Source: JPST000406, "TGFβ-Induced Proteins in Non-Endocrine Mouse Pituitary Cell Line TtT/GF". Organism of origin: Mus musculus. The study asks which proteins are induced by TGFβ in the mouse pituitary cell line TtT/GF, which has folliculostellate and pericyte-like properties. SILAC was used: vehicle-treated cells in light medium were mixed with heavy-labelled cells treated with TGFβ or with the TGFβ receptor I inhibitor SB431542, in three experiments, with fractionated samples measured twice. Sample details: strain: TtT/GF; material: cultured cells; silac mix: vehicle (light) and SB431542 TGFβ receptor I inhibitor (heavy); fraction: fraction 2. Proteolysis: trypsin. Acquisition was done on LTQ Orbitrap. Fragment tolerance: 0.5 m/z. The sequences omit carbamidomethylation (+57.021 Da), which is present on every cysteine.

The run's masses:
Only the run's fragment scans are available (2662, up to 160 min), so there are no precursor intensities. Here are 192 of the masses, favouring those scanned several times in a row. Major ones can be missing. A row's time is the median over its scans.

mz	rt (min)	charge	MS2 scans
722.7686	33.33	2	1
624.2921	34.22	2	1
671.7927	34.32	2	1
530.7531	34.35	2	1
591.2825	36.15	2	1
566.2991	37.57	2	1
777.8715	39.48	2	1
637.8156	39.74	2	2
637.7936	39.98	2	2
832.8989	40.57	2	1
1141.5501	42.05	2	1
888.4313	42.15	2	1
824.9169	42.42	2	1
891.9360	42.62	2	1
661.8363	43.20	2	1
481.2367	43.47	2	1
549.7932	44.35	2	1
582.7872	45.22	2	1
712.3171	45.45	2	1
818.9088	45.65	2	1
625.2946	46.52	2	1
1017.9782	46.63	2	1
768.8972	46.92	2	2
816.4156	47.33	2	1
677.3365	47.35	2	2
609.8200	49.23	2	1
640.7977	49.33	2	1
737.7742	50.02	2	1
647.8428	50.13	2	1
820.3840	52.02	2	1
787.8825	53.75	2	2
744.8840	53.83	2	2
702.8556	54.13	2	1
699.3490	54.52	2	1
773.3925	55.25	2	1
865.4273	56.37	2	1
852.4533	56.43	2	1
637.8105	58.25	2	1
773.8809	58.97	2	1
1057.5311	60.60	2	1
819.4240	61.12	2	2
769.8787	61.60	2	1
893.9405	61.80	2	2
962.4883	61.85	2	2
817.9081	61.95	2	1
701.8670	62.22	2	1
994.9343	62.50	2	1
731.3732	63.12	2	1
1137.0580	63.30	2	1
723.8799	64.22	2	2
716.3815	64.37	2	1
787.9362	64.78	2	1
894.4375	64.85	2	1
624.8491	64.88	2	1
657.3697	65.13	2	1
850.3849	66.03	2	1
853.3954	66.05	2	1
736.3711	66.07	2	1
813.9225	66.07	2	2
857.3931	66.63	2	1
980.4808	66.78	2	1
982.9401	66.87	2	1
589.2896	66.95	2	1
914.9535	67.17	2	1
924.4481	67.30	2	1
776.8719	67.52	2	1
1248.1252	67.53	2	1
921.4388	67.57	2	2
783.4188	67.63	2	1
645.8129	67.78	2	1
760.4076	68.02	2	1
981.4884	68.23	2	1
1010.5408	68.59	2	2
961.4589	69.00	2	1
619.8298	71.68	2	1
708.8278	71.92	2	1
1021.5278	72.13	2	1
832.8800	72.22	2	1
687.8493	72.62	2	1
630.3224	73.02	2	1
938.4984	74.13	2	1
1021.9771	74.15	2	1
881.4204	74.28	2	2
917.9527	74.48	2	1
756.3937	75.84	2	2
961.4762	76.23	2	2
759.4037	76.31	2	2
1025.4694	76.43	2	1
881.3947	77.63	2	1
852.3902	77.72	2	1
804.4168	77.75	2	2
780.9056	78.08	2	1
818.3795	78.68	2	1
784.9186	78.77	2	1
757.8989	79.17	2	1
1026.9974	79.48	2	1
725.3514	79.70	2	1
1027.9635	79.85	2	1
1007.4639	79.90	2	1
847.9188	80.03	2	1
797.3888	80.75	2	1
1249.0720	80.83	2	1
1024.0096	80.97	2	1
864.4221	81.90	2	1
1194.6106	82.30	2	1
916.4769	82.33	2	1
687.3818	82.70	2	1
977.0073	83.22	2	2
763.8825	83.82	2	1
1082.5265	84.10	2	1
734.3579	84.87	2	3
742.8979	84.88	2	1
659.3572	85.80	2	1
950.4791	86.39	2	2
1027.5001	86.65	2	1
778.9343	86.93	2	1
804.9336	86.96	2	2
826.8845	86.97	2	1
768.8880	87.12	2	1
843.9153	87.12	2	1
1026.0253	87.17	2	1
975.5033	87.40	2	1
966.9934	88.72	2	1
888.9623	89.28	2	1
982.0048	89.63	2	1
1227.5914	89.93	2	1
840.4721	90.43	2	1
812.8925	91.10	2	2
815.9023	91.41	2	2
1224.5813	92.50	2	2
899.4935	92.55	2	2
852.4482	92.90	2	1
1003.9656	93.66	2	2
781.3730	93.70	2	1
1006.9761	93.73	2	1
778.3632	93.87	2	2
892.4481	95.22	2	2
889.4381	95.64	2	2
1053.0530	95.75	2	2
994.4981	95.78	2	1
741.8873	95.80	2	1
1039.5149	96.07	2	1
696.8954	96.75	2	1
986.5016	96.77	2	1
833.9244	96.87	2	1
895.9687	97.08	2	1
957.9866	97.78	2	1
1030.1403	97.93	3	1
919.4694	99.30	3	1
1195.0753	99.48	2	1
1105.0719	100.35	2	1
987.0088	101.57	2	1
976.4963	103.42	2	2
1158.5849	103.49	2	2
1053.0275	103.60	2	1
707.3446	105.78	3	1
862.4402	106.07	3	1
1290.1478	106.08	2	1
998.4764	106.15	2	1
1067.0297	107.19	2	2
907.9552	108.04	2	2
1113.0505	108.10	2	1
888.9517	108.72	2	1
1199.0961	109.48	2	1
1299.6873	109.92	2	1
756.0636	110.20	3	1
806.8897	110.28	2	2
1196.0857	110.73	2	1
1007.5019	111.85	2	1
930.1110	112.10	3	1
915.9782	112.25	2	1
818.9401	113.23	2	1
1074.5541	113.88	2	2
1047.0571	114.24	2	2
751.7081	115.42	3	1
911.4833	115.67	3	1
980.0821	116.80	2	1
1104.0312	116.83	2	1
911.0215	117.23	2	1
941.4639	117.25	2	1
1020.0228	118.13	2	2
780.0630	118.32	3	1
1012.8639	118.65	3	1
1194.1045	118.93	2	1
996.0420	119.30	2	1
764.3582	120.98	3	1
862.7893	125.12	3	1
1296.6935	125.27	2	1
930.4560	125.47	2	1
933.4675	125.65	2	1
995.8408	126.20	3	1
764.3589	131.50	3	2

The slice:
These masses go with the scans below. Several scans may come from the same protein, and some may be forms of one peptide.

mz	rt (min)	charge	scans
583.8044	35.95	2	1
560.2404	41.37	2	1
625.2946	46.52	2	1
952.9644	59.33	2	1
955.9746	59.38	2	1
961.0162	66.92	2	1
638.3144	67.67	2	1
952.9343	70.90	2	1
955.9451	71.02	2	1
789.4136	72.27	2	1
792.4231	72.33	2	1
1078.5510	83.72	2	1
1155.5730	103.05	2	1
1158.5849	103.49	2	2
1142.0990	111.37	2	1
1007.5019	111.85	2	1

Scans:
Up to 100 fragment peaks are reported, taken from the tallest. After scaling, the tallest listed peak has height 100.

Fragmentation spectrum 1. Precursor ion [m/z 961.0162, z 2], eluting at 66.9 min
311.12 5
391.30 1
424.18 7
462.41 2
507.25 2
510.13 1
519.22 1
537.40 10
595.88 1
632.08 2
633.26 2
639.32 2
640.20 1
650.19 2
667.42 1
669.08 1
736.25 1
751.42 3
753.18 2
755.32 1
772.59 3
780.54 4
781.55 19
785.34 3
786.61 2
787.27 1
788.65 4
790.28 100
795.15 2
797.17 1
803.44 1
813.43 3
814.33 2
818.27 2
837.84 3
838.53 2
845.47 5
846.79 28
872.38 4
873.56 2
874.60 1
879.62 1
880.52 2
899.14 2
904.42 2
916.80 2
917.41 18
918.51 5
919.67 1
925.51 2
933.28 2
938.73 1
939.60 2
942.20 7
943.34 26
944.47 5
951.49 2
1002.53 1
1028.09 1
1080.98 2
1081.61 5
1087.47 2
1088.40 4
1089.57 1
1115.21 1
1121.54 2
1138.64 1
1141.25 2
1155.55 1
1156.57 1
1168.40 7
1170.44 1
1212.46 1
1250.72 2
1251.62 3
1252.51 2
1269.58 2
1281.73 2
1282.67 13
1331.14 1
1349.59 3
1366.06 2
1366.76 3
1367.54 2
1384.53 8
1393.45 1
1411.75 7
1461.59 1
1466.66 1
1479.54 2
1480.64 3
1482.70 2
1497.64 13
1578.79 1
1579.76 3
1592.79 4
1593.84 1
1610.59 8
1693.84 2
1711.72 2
Fragment ions: 311.12: y(3); 424.18: y(4); 537.40: y(5); 751.42: y(7); 781.55: y(15)-H2O^2+; 790.28: y(15)^2+; 837.84: y(16)-H2O^2+; 846.79: y(16)^2+; 880.52: y(8); 1081.61: y(10); 1168.40: y(11); 1282.67: y(12); 1366.76: b(13)-H2O; 1384.53: b(13); 1411.75: y(13); 1480.64: b(14)-NH3; 1497.64: b(14); 1579.76: y(15); 1592.79: b(15)-H2O; 1593.84: b(15)-H2O iso1; 1610.59: b(15); 1711.72: b(16)
Likeliest peptide: IDLPAENSNSETIIITGK(+6) (99%)

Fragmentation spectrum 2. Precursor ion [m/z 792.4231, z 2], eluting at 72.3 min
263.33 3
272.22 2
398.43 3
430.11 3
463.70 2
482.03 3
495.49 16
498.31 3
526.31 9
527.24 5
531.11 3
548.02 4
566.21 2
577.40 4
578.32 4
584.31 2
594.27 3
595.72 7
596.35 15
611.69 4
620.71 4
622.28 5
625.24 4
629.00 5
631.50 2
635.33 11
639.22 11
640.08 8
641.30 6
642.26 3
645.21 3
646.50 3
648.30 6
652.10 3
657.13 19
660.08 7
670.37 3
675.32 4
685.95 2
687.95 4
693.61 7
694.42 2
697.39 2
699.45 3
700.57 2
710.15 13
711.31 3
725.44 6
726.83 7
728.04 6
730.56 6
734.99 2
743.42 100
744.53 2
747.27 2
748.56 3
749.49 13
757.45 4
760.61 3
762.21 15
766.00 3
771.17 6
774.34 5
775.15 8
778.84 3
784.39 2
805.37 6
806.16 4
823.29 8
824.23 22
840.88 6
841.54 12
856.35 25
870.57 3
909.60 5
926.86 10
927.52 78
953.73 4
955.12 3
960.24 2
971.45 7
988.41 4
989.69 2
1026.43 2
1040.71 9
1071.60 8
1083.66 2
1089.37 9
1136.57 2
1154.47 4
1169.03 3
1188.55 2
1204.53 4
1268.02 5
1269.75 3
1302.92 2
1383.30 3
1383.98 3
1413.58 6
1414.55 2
Fragment ions: 430.11: b(4); 495.49: y(4); 526.31: b(5)-H2O; 596.35: y(5); 635.33: y(11)^2+; 639.22: b(6)-H2O; 657.13: b(6); 725.44: y(6)-H2O; 743.42: y(6); 744.53: y(6) iso1; 823.29: b(8)-H2O; 824.23: b(8)-NH3; 841.54: b(8); 856.35: y(7); 909.60: y(8)-H2O; 927.52: y(8); 971.45: b(9)-NH3; 988.41: b(9); 1040.71: y(9); 1071.60: b(10)-H2O; 1089.37: b(10); 1136.57: y(10)-H2O; 1204.53: b(11); 1269.75: y(11)
Likeliest peptide: SINDNIAIFTDVQK(+6) (99%)

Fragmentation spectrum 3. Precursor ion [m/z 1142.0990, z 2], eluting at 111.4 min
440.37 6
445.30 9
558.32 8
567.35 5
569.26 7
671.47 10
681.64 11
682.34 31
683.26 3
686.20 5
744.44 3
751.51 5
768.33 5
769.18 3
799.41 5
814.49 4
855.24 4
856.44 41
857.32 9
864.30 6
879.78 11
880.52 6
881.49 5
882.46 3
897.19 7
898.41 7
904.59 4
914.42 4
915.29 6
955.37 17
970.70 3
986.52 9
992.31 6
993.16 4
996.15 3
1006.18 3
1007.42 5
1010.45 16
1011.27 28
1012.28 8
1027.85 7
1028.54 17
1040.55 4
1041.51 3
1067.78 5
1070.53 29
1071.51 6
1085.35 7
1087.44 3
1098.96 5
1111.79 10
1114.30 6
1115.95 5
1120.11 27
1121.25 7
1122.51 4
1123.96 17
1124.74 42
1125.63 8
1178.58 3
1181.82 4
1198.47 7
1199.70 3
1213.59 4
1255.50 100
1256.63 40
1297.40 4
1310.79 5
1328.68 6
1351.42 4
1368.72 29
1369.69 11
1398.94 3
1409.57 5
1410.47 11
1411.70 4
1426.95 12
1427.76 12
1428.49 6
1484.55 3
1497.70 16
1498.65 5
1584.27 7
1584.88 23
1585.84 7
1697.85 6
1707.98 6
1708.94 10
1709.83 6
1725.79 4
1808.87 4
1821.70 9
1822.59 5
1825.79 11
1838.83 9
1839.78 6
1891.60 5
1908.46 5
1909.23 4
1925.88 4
Fragment ions: 445.30: y(4); 558.32: y(5); 569.26: b(5)-NH3; 671.47: y(6); 682.34: b(6)-NH3; 683.26: b(6)-NH3 iso1; 768.33: b(7)-H2O; 799.41: y(7); 856.44: y(8); 857.32: y(8) iso1; 915.29: b(8); 955.37: y(9); 1010.45: b(9)-H2O; 1011.27: b(9)-NH3; 1012.28: b(9)-NH3 iso1; 1028.54: b(9); 1070.53: y(10); 1071.51: y(10) iso1; 1085.35: b(10); 1198.47: y(11); 1213.59: b(11); 1255.50: y(12); 1256.63: y(12) iso1; 1328.68: b(12); 1368.72: y(13); 1369.69: y(13) iso1; 1409.57: b(13)-H2O; 1410.47: b(13)-NH3; 1484.55: b(14); 1497.70: y(14); 1498.65: y(14) iso1; 1584.88: y(15); 1585.84: y(15) iso1; 1708.94: b(16)-NH3; 1709.83: b(16)-NH3 iso1; 1725.79: b(16); 1808.87: y(17)-NH3; 1821.70: b(17)-NH3; 1822.59: b(17)-NH3 iso1; 1825.79: y(17); 1838.83: b(17); 1839.78: b(17) iso1; 1925.88: b(18)
Likeliest peptide: QTLDQLSEIGQDVGQLLSNPK (99%)

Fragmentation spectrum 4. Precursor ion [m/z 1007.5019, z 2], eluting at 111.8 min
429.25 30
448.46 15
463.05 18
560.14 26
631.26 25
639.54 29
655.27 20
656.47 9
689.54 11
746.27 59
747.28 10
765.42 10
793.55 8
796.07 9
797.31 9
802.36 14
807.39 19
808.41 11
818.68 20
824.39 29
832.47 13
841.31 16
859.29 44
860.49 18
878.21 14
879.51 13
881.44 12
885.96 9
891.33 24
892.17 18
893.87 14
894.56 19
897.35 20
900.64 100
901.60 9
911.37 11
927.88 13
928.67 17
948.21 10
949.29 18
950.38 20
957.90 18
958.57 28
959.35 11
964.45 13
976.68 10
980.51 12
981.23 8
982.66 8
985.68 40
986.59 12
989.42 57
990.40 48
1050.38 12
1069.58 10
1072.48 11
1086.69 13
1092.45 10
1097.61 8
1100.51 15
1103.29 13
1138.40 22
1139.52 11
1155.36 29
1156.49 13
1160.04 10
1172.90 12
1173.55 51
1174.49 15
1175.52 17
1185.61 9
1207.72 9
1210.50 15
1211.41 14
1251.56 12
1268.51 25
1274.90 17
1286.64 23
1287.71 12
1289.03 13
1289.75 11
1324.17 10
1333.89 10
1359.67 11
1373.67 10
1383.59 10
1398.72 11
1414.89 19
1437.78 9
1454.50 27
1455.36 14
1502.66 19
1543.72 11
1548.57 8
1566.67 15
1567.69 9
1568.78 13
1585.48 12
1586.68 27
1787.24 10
Fragment ions: 429.25: y(3); 560.14: y(4); 631.26: y(5); 746.27: y(6); 747.28: y(6) iso1; 824.39: b(7)-NH3; 841.31: b(7); 859.29: y(7); 860.49: y(7) iso1; 893.87: y(15)^2+; 911.37: b(8)-NH3; 950.38: y(16)^2+; 958.57: y(8); 1086.69: y(9); 1138.40: b(10)-NH3; 1139.52: b(10)-NH3 iso1; 1155.36: b(10); 1156.49: b(10) iso1; 1173.55: y(10); 1174.49: y(10) iso1; 1251.56: b(11)-NH3; 1268.51: b(11); 1286.64: y(11); 1287.71: y(11) iso1; 1383.59: b(12); 1454.50: b(13); 1455.36: b(13) iso1; 1543.72: y(13)
Likeliest peptide: NLDQEQLSQVLDAMFEK(+6) (99%)

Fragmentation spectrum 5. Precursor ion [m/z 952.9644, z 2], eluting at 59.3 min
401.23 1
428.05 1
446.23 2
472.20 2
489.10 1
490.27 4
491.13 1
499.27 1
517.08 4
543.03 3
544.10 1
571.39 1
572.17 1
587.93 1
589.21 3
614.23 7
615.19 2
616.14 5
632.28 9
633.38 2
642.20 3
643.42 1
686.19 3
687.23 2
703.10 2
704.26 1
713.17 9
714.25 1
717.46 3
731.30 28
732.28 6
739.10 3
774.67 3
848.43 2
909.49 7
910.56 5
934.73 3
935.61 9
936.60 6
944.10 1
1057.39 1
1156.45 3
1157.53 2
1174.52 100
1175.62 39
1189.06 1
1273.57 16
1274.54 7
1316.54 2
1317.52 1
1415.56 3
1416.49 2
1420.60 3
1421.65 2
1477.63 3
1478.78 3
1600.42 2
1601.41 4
Fragment ions: 490.27: y(5); 491.13: y(5) iso1; 589.21: y(6); 614.23: b(7)-H2O; 615.19: b(7)-H2O iso1; 632.28: b(7); 633.38: b(7) iso1; 713.17: b(8)-H2O; 714.25: b(8)-H2O iso1; 717.46: y(7); 731.30: b(8); 732.28: b(8) iso1; 848.43: y(8); 1156.45: y(11)-H2O; 1174.52: y(11); 1175.62: y(11) iso1; 1273.57: y(12); 1274.54: y(12) iso1; 1316.54: b(13); 1317.52: b(13) iso1; 1415.56: b(14); 1416.49: b(14) iso1; 1420.60: y(13); 1421.65: y(13) iso1; 1477.63: y(14); 1478.78: y(14) iso1
Likeliest peptide: AAVDAGFVPNDMQVGQTGK (99%)

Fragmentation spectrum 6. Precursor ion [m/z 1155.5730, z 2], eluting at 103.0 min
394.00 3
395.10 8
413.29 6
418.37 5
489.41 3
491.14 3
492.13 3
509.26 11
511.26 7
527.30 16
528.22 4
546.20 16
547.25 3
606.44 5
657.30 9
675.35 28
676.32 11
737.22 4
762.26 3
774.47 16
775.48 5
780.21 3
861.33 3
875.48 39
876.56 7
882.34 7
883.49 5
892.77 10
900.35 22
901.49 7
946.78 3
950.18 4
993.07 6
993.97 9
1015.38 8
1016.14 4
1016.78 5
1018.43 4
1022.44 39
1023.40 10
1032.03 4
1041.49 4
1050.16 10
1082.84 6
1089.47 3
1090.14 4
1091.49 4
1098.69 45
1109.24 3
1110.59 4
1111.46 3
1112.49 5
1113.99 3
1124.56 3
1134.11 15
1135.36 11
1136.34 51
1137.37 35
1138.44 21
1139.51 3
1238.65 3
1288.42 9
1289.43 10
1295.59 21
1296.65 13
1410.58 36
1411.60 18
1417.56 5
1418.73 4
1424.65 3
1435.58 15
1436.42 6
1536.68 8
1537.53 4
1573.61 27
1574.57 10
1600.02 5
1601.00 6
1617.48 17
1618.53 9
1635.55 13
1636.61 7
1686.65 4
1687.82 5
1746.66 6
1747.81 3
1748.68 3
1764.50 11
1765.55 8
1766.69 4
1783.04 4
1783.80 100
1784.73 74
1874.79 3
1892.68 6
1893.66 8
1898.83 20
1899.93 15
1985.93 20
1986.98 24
Fragment ions: 395.10: b(4)-NH3; 509.26: b(5)-H2O; 527.30: b(5); 546.20: y(6); 547.25: y(6) iso1; 657.30: y(7)-H2O; 675.35: y(7); 676.32: y(7) iso1; 737.22: b(7); 774.47: y(8); 775.48: y(8) iso1; 875.48: y(9); 876.56: y(9) iso1; 882.34: b(8)-H2O; 900.35: b(8); 901.49: b(8) iso1; 993.97: y(18)^2+; 1015.38: b(9); 1022.44: y(10); 1023.40: y(10) iso1; 1050.16: y(19)^2+; 1098.69: y(20)^2+; 1288.42: b(11); 1295.59: y(12); 1296.65: y(12) iso1; 1410.58: y(13); 1411.60: y(13) iso1; 1417.56: b(12)-H2O; 1418.73: b(12)-H2O iso1; 1435.58: b(12); 1436.42: b(12) iso1; 1536.68: b(13); 1537.53: b(13) iso1; 1573.61: y(14); 1574.57: y(14) iso1; 1635.55: b(14); 1636.61: b(14) iso1; 1746.66: b(15)-H2O; 1783.80: y(16); 1784.73: y(16) iso1; 1874.79: b(17)-H2O; 1892.68: b(17); 1893.66: b(17) iso1; 1898.83: y(17); 1899.93: y(17) iso1; 1985.93: y(18); 1986.98: y(18) iso1
Likeliest peptide: NPLSDPLYDCIFTVEGAGLTK (99%)

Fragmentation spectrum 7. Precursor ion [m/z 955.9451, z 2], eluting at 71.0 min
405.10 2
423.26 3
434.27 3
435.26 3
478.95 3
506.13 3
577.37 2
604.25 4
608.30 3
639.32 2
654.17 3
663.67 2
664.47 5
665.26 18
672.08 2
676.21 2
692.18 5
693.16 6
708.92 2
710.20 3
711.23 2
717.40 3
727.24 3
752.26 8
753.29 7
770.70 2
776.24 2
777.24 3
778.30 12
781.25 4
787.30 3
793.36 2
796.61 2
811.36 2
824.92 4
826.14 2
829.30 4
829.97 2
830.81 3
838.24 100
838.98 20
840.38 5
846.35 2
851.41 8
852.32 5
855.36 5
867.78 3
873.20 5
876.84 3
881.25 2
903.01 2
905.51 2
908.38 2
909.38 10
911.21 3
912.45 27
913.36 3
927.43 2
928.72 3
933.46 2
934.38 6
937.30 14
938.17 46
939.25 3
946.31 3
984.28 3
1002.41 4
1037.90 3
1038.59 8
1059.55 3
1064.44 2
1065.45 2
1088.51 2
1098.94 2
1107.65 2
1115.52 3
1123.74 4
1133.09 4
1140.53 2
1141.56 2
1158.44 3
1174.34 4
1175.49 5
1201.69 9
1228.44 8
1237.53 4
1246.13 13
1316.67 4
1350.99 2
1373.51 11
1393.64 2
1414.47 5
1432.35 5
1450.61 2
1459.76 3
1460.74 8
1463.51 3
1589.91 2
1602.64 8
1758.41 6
Fragment ions: 608.30: y(6); 665.26: y(7); 692.18: b(7)-H2O; 710.20: b(7); 711.23: b(7) iso1; 778.30: y(8); 873.20: b(8); 909.38: y(9); 984.28: b(9)-H2O; 1002.41: b(9); 1038.59: y(10); 1201.69: y(11); 1228.44: b(11)-H2O; 1246.13: b(11); 1316.67: y(12); 1373.51: y(13); 1414.47: b(13)-H2O; 1432.35: b(13); 1460.74: y(14); 1602.64: b(15)
Likeliest peptide: TGYESGDYEMLGEGLGVK(+6) (99%)

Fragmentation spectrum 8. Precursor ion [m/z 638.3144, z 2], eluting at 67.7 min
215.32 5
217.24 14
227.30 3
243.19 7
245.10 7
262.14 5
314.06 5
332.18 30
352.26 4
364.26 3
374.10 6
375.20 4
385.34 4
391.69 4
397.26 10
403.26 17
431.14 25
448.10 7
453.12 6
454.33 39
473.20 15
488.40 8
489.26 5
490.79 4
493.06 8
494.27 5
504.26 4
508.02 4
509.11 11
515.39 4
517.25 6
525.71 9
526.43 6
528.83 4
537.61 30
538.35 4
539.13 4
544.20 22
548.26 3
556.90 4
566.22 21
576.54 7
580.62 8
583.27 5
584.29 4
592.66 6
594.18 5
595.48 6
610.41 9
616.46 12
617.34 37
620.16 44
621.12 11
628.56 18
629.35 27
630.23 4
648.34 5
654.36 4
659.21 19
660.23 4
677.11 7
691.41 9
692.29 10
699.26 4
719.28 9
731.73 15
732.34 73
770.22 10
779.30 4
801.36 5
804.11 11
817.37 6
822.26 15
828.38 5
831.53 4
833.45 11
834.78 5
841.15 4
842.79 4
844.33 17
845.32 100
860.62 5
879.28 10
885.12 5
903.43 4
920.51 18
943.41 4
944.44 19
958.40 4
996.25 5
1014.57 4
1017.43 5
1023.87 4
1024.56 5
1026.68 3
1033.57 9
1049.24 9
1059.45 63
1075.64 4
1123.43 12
Fragment ions: 314.06: b(3)-H2O; 332.18: b(3); 397.26: y(3); 431.14: b(4); 454.33: y(4); 473.20: y(8)^2+; 544.20: b(5); 617.34: y(5); 629.35: precursor-H2O^2+; 659.21: b(6); 660.23: b(6) iso1; 732.34: y(6); 822.26: b(7); 828.38: y(7)-NH3; 845.32: y(7); 879.28: b(8); 944.44: y(8); 958.40: b(9)-H2O; 1059.45: y(9); 1123.43: b(10)
Likeliest peptide: SEDVLDYGPFK(+6) (99%)

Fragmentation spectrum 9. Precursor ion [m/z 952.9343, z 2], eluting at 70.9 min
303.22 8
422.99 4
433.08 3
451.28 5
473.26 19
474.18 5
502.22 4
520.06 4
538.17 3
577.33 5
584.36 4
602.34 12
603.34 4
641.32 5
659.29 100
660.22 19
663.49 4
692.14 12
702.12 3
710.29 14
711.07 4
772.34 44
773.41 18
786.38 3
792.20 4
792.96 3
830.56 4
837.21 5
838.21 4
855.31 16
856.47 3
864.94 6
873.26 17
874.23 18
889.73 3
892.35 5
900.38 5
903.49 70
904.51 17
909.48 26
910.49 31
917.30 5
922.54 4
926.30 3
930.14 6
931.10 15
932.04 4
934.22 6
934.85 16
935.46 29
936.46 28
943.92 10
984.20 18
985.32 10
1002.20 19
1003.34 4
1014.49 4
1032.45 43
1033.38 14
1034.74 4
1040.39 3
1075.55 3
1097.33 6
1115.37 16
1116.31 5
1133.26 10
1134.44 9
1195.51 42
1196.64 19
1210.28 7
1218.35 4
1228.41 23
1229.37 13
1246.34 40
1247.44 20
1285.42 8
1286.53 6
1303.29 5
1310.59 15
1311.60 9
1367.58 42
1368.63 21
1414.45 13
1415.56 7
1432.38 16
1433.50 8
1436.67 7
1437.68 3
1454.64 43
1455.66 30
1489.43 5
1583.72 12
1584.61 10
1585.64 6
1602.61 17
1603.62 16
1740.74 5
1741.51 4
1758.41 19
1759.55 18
Compared with scan 7, this peptide measures about 6.02 Da lighter. Shared peaks include that scan's b(7), b(8), b(9), b(11), b(13) and b(15). Moved by the same mass: that scan's y(6) to 602.34, y(7) to 659.29, y(8) to 772.34, y(9) to 903.49, y(10) to 1032.45.
Fragment ions: 303.22: y(3); 433.08: b(4)-H2O; 473.26: y(5); 474.18: y(5) iso1; 520.06: b(5)-H2O; 538.17: b(5); 602.34: y(6); 603.34: y(6) iso1; 641.32: y(7)-H2O; 659.29: y(7); 660.22: y(7) iso1; 692.14: b(7)-H2O; 710.29: b(7); 772.34: y(8); 773.41: y(8) iso1; 855.31: b(8)-H2O; 856.47: b(8)-H2O iso1; 873.26: b(8); 903.49: y(9); 904.51: y(9) iso1; 943.92: precursor-H2O^2+; 984.20: b(9)-H2O; 985.32: b(9)-H2O iso1; 1002.20: b(9); 1003.34: b(9) iso1; 1014.49: y(10)-H2O; 1032.45: y(10); 1033.38: y(10) iso1; 1115.37: b(10)-H2O; 1133.26: b(10); 1134.44: b(10) iso1; 1195.51: y(11); 1196.64: y(11) iso1; 1228.41: b(11)-H2O; 1229.37: b(11)-H2O iso1; 1246.34: b(11); 1247.44: b(11) iso1; 1285.42: b(12)-H2O; 1286.53: b(12)-H2O iso1; 1303.29: b(12); 1310.59: y(12); 1311.60: y(12) iso1; 1367.58: y(13); 1368.63: y(13) iso1; 1414.45: b(13)-H2O; 1415.56: b(13)-H2O iso1; 1432.38: b(13); 1433.50: b(13) iso1; 1436.67: y(14)-H2O; 1437.68: y(14)-H2O iso1; 1454.64: y(14); 1455.66: y(14) iso1; 1489.43: b(14); 1583.72: y(15); 1602.61: b(15); 1603.62: b(15) iso1; 1740.74: b(17)-H2O
Likeliest peptide: TGYESGDYEMLGEGLGVK (99%)

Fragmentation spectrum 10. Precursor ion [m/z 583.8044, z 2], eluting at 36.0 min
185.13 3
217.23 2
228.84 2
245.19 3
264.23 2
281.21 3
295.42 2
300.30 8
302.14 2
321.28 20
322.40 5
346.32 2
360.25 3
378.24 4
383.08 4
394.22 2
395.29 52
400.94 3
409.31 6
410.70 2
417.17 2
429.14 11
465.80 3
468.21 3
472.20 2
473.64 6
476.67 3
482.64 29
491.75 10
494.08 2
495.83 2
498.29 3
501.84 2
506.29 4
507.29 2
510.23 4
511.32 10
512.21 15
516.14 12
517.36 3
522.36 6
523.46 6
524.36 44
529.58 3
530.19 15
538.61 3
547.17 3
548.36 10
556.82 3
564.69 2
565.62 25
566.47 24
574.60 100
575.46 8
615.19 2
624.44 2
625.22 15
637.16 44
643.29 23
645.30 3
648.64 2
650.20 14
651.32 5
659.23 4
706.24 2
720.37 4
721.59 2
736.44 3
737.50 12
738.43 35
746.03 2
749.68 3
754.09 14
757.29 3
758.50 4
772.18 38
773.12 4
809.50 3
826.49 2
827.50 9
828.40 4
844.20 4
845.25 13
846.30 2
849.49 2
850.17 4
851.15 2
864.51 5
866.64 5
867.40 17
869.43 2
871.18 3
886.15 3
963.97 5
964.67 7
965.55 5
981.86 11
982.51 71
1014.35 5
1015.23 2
Fragment ions: 185.13: b(2); 281.21: y(2); 300.30: b(3); 395.29: y(3); 429.14: b(4); 491.75: y(8)^2+; 506.29: y(4)-H2O; 512.21: b(5)-H2O; 524.36: y(4); 530.19: b(5); 548.36: y(9)^2+; 574.60: precursor-H2O^2+; 625.22: b(6)-H2O; 637.16: y(5); 643.29: b(6); 720.37: y(6)-H2O; 738.43: y(6); 772.18: b(7); 773.12: b(7) iso1; 849.49: y(7)-H2O; 867.40: y(7); 982.51: y(8); 1014.35: b(9); 1015.23: b(9) iso1
Likeliest peptide: ALDETLENQK(+6) (99%)

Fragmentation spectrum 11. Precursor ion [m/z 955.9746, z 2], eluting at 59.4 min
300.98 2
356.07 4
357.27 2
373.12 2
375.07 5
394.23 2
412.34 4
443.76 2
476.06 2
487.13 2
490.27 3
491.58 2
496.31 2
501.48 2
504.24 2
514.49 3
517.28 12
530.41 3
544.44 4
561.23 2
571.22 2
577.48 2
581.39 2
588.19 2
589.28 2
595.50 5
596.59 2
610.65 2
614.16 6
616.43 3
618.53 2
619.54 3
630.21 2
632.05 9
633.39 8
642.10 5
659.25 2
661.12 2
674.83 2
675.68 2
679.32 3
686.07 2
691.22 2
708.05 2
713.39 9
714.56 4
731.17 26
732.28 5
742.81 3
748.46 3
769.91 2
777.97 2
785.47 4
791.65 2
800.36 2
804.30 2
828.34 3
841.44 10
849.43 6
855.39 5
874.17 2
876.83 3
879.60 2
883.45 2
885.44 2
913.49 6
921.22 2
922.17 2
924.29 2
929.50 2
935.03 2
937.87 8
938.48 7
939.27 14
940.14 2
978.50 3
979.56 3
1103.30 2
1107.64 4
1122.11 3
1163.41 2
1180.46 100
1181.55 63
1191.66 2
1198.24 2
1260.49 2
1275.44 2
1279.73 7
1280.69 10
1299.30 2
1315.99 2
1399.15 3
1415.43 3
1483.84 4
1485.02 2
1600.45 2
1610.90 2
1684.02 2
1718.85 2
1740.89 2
Compared with scan 5, the neutral mass is about 6.02 Da heavier. Recurring here: that scan's b(8). Moved by the same mass: that scan's y(5) to 496.31, y(6) to 595.50, y(11) to 1180.46, y(12) to 1279.73, y(14) to 1483.84.
Fragment ions: 496.31: y(5); 595.50: y(6); 596.59: y(6) iso1; 614.16: b(7)-H2O; 713.39: b(8)-H2O; 714.56: b(8)-H2O iso1; 731.17: b(8); 732.28: b(8) iso1; 777.97: y(15)^2+; 828.34: b(9); 1180.46: y(11); 1181.55: y(11) iso1; 1279.73: y(12); 1483.84: y(14); 1485.02: y(14) iso1; 1740.89: b(18)-H2O
Likeliest peptide: AAVDAGFVPNDMQVGQTGK(+6) (99%)

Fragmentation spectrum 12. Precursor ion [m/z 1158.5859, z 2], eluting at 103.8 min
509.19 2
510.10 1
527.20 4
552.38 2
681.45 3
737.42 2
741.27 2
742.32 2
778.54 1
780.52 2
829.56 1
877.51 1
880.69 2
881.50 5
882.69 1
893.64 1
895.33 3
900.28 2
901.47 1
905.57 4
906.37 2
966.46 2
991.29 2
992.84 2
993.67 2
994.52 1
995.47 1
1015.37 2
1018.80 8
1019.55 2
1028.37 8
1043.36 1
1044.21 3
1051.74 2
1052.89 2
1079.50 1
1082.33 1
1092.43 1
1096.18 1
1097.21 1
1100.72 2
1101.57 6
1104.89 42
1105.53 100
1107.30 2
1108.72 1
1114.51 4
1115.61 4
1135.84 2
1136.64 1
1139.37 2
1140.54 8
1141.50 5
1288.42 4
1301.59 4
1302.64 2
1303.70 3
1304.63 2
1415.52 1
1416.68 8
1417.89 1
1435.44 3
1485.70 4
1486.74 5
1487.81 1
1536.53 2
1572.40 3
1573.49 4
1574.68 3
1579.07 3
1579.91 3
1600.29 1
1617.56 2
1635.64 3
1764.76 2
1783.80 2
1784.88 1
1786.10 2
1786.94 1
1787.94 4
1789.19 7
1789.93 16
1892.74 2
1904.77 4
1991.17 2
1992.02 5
Relative to scan 6, the neutral mass is about 6.03 Da heavier. Recurring here: scan 6's b(5), b(8), b(9), b(11), b(12), b(13) and b(14). Moved by the same mass: that scan's y(7) to 681.45, y(9) to 881.50, y(10) to 1028.37, y(12) to 1301.59, y(13) to 1416.68.
Fragment ions: 527.20: b(5); 681.45: y(7); 881.50: y(9); 882.69: y(9) iso1; 895.33: y(16)^2+; 900.28: b(8); 901.47: b(8) iso1; 1015.37: b(9); 1028.37: y(10); 1052.89: y(19)^2+; 1101.57: y(20)^2+; 1288.42: b(11); 1301.59: y(12); 1302.64: y(12) iso1; 1416.68: y(13); 1435.44: b(12); 1536.53: b(13); 1579.91: y(14); 1617.56: b(14)-H2O; 1635.64: b(14); 1764.76: b(15); 1789.93: y(16); 1904.77: y(17); 1992.02: y(18)
Likeliest peptide: NPLSDPLYDCIFTVEGAGLTK(+6) (99%)

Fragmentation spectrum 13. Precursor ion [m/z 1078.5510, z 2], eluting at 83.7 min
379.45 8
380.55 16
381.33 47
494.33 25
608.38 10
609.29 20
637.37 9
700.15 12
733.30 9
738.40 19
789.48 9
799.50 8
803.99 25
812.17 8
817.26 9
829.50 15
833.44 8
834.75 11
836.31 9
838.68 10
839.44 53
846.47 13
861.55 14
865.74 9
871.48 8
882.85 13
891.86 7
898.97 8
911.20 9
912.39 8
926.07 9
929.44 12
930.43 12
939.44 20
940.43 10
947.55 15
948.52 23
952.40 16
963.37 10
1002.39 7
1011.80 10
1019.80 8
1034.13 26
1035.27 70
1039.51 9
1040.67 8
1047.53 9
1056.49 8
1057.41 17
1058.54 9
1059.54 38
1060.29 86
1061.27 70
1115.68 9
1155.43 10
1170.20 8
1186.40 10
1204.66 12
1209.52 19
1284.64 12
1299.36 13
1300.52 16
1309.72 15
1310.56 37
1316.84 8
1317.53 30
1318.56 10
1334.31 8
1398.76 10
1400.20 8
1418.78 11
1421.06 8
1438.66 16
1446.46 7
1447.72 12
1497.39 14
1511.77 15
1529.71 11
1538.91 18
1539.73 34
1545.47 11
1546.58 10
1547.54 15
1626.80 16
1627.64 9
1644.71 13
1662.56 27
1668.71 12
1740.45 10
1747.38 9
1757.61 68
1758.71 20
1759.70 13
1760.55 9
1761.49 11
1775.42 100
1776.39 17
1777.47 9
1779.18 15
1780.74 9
Fragment ions: 381.33: y(3); 494.33: y(4); 609.29: y(5); 738.40: y(6); 839.44: y(7); 846.47: b(7); 891.86: y(15)^2+; 929.44: b(8)-H2O; 930.43: b(8)-NH3; 947.55: b(8); 948.52: y(16)^2+; 952.40: y(8); 1057.41: b(9)-H2O; 1058.54: b(9)-H2O iso1; 1204.66: b(10); 1209.52: y(10); 1300.52: b(11)-NH3; 1310.56: y(11); 1317.53: b(11); 1318.56: b(11) iso1; 1418.78: b(12); 1438.66: y(12); 1529.71: b(13)-H2O; 1539.73: y(13); 1547.54: b(13); 1644.71: b(14)-H2O; 1662.56: b(14); 1668.71: y(14)
Likeliest peptide: LFLNETQTQEITEDIPMK(+6) (99%)

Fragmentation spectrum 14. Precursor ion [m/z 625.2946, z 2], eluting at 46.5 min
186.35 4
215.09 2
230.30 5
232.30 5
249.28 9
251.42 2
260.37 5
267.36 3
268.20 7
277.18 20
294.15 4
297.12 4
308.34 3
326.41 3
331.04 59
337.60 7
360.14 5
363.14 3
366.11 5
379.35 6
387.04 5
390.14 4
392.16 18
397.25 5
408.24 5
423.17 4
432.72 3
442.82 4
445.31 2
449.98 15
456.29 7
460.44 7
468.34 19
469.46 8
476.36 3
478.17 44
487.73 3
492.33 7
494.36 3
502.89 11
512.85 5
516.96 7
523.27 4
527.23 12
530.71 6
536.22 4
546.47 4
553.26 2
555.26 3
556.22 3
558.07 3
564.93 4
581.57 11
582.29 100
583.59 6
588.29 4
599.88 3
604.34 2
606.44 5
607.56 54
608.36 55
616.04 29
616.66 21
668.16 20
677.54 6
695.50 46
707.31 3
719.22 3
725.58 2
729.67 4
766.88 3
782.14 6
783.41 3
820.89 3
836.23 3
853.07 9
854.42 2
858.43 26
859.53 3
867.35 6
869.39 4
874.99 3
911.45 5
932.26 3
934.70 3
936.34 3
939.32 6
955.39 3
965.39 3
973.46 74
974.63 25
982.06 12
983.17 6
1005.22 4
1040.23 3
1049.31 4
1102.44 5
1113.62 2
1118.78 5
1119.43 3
Fragment ions: 249.28: a(2); 268.20: y(2); 277.18: b(2); 392.16: b(3); 397.25: y(3); 468.34: y(4); 469.46: y(4) iso1; 527.23: a(4); 555.26: b(4); 582.29: y(5); 616.04: precursor-H2O^2+; 668.16: b(5); 695.50: y(6); 858.43: y(7); 859.53: y(7) iso1; 965.39: b(8)-NH3; 973.46: y(8); 974.63: y(8) iso1; 1102.44: y(9)
Likeliest peptide: FEDYLNAESR(+6) (99%)

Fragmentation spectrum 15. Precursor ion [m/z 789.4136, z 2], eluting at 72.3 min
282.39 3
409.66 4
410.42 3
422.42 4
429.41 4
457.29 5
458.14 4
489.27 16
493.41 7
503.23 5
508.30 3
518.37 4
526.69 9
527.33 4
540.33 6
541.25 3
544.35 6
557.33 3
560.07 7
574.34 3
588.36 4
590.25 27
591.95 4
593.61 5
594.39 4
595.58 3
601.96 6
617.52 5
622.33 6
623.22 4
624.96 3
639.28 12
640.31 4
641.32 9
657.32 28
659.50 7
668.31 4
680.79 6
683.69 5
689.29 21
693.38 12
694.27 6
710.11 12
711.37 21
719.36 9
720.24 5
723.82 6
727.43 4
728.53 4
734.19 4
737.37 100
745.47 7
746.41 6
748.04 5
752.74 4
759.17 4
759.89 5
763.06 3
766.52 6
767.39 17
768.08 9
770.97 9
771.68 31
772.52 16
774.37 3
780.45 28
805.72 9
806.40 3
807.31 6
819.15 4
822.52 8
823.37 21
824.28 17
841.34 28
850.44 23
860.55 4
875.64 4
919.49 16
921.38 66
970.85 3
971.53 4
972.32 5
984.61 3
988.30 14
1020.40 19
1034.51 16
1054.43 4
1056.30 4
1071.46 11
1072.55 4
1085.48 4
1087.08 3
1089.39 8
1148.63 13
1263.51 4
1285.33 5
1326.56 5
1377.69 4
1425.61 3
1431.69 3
Relative to scan 2, this peptide measures about 6.02 Da lighter. Recurring here: scan 2's b(6) and b(8). Moved by the same mass: that scan's y(4) to 489.27, y(5) to 590.25, y(6) to 737.37, y(7) to 850.44, y(8) to 921.38.
Fragment ions: 489.27: y(4); 590.25: y(5); 639.28: b(6)-H2O; 657.32: b(6); 689.29: y(12)^2+; 711.37: b(7)-NH3; 719.36: y(6)-H2O; 737.37: y(6); 780.45: precursor-H2O^2+; 823.37: b(8)-H2O; 841.34: b(8); 850.44: y(7); 921.38: y(8); 971.53: b(9)-NH3; 1034.51: y(9); 1071.46: b(10)-H2O; 1148.63: y(10); 1377.69: y(12); 1431.69: b(13)
Likeliest peptide: SINDNIAIFTDVQK (99%)

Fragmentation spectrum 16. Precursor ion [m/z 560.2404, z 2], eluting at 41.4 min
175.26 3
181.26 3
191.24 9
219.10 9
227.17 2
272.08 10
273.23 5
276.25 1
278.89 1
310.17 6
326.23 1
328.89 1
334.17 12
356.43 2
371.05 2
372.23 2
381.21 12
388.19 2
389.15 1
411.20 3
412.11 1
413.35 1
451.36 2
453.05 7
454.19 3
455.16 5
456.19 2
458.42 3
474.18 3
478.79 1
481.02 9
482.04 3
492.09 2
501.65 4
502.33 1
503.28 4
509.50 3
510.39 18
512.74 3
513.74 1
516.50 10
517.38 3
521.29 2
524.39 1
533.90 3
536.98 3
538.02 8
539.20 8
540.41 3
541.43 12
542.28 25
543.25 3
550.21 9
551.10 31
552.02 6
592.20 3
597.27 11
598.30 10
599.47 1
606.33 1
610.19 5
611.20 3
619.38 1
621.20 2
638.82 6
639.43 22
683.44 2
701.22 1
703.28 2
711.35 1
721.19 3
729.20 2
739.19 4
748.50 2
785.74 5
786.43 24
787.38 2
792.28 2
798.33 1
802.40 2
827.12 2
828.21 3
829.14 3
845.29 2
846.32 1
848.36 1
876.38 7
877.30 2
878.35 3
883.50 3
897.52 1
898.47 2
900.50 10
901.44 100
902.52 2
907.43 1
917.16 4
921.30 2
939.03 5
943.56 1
Fragment ions: 181.26: y(1); 191.24: a(2); 219.10: b(2); 310.17: y(2); 334.17: b(3); 381.21: y(3); 510.39: y(4); 551.10: precursor-H2O^2+; 592.20: b(5)-H2O; 610.19: b(5); 639.43: y(5); 721.19: b(6)-H2O; 739.19: b(6); 786.43: y(6); 787.38: y(6) iso1; 883.50: y(7)-H2O; 901.44: y(7); 902.52: y(7) iso1
Likeliest peptide: SMDFEEAER(+6) (99%)

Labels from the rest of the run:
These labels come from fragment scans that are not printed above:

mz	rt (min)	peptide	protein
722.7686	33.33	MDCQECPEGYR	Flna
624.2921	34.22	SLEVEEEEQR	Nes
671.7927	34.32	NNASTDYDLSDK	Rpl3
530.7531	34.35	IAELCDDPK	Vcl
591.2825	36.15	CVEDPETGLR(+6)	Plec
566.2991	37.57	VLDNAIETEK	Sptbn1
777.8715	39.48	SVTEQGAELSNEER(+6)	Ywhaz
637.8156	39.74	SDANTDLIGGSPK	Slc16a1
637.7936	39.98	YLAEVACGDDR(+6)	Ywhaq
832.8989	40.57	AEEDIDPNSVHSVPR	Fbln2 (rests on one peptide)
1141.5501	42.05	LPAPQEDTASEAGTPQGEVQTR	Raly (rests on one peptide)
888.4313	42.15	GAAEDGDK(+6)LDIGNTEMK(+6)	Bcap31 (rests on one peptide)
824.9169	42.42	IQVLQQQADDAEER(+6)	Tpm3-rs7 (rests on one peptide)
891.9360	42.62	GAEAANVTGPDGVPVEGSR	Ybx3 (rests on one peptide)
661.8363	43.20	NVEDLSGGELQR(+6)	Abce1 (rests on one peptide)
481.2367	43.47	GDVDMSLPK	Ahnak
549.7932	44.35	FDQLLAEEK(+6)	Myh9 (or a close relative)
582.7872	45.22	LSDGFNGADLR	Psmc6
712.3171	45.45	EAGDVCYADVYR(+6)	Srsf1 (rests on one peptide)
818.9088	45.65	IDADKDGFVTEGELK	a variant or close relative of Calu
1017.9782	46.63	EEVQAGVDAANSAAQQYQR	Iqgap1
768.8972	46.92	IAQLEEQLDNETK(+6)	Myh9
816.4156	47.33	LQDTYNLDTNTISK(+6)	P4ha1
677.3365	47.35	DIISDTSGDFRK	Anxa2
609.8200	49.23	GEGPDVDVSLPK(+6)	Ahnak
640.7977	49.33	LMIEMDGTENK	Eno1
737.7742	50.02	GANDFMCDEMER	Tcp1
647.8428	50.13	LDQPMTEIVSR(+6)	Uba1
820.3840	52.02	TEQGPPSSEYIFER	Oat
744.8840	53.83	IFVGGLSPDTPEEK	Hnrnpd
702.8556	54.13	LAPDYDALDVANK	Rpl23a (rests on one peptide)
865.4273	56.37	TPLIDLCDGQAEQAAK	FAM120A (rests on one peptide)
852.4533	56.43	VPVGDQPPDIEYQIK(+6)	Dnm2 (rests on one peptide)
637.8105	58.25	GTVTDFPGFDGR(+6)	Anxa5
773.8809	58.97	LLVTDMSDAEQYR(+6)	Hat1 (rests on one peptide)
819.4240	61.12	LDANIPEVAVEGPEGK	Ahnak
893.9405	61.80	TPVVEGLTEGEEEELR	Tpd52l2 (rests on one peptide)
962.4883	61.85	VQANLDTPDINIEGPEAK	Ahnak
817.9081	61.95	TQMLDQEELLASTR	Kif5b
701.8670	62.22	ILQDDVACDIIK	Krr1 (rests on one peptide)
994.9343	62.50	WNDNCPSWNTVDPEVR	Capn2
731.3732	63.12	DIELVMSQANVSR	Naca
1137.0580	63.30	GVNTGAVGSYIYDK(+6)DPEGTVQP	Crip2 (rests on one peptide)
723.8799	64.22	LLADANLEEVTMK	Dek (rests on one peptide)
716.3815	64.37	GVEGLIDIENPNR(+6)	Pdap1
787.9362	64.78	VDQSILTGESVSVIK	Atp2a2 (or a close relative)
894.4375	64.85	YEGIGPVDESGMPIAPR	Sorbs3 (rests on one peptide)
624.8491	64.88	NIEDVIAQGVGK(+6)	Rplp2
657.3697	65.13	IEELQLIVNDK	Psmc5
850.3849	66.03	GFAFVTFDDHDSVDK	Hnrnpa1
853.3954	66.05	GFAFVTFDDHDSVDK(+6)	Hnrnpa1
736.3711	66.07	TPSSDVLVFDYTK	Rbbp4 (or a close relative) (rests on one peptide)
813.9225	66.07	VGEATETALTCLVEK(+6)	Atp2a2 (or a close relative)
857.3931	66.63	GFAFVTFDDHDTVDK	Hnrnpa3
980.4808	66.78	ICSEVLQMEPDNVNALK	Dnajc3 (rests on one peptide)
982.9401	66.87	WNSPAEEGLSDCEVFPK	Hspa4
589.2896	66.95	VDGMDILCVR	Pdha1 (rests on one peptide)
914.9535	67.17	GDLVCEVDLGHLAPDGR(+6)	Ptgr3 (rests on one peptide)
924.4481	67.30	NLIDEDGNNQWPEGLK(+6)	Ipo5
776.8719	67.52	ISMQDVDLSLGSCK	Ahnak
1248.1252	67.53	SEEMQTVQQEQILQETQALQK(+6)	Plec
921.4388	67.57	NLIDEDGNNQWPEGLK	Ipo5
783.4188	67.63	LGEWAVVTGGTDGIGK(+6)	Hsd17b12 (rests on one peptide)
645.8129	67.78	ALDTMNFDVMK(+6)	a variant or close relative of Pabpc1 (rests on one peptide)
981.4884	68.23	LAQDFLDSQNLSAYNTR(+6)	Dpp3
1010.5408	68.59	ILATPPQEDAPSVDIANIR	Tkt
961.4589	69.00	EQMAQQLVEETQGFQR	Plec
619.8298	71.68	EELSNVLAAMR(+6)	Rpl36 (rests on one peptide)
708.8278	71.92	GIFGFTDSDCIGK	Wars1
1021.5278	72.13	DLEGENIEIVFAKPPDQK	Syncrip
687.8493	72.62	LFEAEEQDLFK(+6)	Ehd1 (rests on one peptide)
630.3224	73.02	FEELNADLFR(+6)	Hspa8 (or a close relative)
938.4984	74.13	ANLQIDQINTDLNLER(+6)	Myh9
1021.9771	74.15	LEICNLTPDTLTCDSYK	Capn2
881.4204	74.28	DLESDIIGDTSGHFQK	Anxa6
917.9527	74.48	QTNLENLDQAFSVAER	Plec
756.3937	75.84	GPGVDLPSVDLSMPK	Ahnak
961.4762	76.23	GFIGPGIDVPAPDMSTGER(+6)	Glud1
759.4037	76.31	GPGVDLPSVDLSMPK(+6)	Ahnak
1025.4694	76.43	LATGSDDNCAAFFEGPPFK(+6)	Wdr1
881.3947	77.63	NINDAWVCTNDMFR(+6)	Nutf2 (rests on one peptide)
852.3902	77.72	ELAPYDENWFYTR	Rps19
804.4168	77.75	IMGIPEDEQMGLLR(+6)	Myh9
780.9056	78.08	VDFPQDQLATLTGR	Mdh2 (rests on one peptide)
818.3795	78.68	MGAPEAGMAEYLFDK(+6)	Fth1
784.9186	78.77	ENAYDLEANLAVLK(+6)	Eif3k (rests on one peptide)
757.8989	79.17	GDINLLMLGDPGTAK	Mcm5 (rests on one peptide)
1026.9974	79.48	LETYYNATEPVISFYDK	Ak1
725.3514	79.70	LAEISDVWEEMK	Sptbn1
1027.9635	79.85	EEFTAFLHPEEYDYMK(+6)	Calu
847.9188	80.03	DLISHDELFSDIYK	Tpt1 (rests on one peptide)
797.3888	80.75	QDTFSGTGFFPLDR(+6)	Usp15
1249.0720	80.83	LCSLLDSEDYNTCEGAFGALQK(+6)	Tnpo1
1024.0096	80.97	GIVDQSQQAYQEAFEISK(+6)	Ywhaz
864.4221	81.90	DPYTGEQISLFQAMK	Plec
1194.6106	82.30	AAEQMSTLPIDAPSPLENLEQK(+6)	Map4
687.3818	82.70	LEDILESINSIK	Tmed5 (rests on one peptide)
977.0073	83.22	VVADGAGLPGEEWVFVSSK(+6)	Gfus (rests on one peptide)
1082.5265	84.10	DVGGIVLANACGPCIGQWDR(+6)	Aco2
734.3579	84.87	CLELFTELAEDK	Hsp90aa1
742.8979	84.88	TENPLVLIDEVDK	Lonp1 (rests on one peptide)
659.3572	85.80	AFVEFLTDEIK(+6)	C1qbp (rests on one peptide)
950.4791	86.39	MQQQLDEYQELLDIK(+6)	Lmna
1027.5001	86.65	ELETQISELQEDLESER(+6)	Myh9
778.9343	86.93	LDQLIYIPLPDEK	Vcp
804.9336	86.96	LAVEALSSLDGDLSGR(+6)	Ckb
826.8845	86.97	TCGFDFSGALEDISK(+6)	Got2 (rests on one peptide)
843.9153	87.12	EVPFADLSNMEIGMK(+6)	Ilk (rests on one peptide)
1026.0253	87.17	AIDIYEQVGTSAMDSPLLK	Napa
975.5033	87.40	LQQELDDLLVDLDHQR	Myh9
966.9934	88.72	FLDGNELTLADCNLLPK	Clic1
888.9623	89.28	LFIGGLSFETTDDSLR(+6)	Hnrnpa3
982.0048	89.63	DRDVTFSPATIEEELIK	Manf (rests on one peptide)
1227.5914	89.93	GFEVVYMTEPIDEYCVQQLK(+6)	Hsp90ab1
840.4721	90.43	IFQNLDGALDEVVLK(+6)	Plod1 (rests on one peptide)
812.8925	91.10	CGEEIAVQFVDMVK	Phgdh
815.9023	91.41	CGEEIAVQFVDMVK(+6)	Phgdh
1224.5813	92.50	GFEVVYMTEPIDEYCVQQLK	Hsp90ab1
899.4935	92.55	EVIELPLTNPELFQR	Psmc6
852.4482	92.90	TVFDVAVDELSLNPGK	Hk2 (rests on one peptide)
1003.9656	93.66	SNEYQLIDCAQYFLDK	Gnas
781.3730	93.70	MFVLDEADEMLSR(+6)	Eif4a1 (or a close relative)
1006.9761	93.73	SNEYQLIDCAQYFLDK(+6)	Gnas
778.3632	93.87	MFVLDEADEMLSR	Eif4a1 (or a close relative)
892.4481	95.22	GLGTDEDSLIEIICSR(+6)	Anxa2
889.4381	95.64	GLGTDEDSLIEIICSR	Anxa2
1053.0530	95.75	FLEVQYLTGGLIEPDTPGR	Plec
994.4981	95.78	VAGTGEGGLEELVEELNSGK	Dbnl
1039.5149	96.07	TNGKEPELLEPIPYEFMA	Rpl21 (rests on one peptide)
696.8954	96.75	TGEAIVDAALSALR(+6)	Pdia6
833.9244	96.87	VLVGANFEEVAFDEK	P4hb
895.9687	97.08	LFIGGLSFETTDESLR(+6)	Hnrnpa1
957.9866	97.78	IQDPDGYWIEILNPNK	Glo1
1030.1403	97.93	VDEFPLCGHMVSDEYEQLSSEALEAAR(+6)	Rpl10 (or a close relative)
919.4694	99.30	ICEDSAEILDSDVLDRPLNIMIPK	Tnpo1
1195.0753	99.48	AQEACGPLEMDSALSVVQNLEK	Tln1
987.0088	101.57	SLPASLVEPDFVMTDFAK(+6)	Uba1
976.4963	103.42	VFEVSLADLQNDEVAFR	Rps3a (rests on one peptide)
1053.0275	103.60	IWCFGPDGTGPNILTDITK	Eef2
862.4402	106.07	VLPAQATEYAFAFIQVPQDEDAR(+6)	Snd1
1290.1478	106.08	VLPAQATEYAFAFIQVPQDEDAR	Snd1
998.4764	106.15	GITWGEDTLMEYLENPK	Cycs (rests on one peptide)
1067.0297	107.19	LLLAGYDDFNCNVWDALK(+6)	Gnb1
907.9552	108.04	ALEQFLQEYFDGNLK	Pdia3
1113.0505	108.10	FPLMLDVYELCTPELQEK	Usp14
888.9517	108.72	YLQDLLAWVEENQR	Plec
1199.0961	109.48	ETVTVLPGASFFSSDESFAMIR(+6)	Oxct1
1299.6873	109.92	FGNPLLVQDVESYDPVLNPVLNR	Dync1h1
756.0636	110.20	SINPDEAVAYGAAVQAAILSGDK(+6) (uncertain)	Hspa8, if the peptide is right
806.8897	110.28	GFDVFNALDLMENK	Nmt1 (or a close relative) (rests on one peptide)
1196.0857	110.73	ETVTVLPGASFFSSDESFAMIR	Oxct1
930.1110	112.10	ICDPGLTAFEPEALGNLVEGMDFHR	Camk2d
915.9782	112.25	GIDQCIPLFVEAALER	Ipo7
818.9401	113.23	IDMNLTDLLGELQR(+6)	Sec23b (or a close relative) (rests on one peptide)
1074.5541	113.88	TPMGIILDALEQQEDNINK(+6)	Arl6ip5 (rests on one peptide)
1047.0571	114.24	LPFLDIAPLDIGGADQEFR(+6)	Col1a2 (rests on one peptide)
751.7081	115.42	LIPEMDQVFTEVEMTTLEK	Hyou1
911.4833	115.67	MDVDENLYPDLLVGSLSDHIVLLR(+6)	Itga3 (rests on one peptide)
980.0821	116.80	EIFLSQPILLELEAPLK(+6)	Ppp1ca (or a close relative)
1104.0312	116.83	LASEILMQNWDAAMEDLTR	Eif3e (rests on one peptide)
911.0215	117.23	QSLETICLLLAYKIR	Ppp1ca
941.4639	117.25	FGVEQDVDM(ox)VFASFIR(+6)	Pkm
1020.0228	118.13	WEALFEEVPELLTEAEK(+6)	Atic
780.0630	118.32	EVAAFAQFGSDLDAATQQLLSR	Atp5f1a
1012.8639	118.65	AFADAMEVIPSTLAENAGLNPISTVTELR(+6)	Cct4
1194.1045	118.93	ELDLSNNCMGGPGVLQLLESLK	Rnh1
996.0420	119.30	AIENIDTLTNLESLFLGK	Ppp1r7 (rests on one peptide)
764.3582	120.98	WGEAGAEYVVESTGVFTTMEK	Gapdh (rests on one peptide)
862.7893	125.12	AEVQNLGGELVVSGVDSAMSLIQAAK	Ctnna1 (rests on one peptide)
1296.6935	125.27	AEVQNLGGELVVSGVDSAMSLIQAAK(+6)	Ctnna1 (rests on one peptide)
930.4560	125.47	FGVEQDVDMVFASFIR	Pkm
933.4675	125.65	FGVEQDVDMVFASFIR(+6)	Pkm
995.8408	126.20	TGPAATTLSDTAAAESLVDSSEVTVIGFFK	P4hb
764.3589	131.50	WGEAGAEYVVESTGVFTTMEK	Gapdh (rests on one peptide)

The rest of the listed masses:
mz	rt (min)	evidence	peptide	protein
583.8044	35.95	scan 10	ALDETLENQK(+6)	Utrn
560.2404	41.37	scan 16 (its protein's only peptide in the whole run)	SMDFEEAER(+6)	Txnl1 (rests on one peptide)
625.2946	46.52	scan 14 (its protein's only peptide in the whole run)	FEDYLNAESR(+6)	Septin7 (rests on one peptide)
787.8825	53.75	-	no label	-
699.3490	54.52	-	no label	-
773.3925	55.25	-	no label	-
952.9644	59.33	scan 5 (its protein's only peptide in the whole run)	AAVDAGFVPNDMQVGQTGK	Etfa (rests on one peptide)
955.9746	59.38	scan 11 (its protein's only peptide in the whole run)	AAVDAGFVPNDMQVGQTGK(+6)	Etfa (rests on one peptide)
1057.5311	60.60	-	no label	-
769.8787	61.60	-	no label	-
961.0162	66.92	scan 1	IDLPAENSNSETIIITGK(+6)	Hdlbp
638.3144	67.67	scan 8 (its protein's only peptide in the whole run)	SEDVLDYGPFK(+6)	Rpn1 (rests on one peptide)
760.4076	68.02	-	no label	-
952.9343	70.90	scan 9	TGYESGDYEMLGEGLGVK	Dctn2
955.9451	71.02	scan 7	TGYESGDYEMLGEGLGVK(+6)	Dctn2
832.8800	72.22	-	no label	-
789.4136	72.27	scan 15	SINDNIAIFTDVQK	Ckap4
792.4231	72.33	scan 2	SINDNIAIFTDVQK(+6)	Ckap4
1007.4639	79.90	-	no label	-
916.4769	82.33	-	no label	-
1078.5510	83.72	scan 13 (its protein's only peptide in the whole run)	LFLNETQTQEITEDIPMK(+6)	Iars1 (rests on one peptide)
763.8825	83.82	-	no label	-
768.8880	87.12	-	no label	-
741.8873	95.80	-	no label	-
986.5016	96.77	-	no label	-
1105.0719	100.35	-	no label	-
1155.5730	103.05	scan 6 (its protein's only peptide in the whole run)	NPLSDPLYDCIFTVEGAGLTK	Tgm2 (rests on one peptide)
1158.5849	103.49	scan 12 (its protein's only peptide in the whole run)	NPLSDPLYDCIFTVEGAGLTK(+6)	Tgm2 (rests on one peptide)
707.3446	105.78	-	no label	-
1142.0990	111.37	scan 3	QTLDQLSEIGQDVGQLLSNPK	Utrn
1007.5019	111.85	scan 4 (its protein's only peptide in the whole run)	NLDQEQLSQVLDAMFEK(+6)	Prkar2a (rests on one peptide)

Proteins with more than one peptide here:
- Scans 3 and 10: 2 peptides of Utrophin (Utrn, E9Q6R7). These scans cover residues 585-605 and 952-961 of its 3430 residues.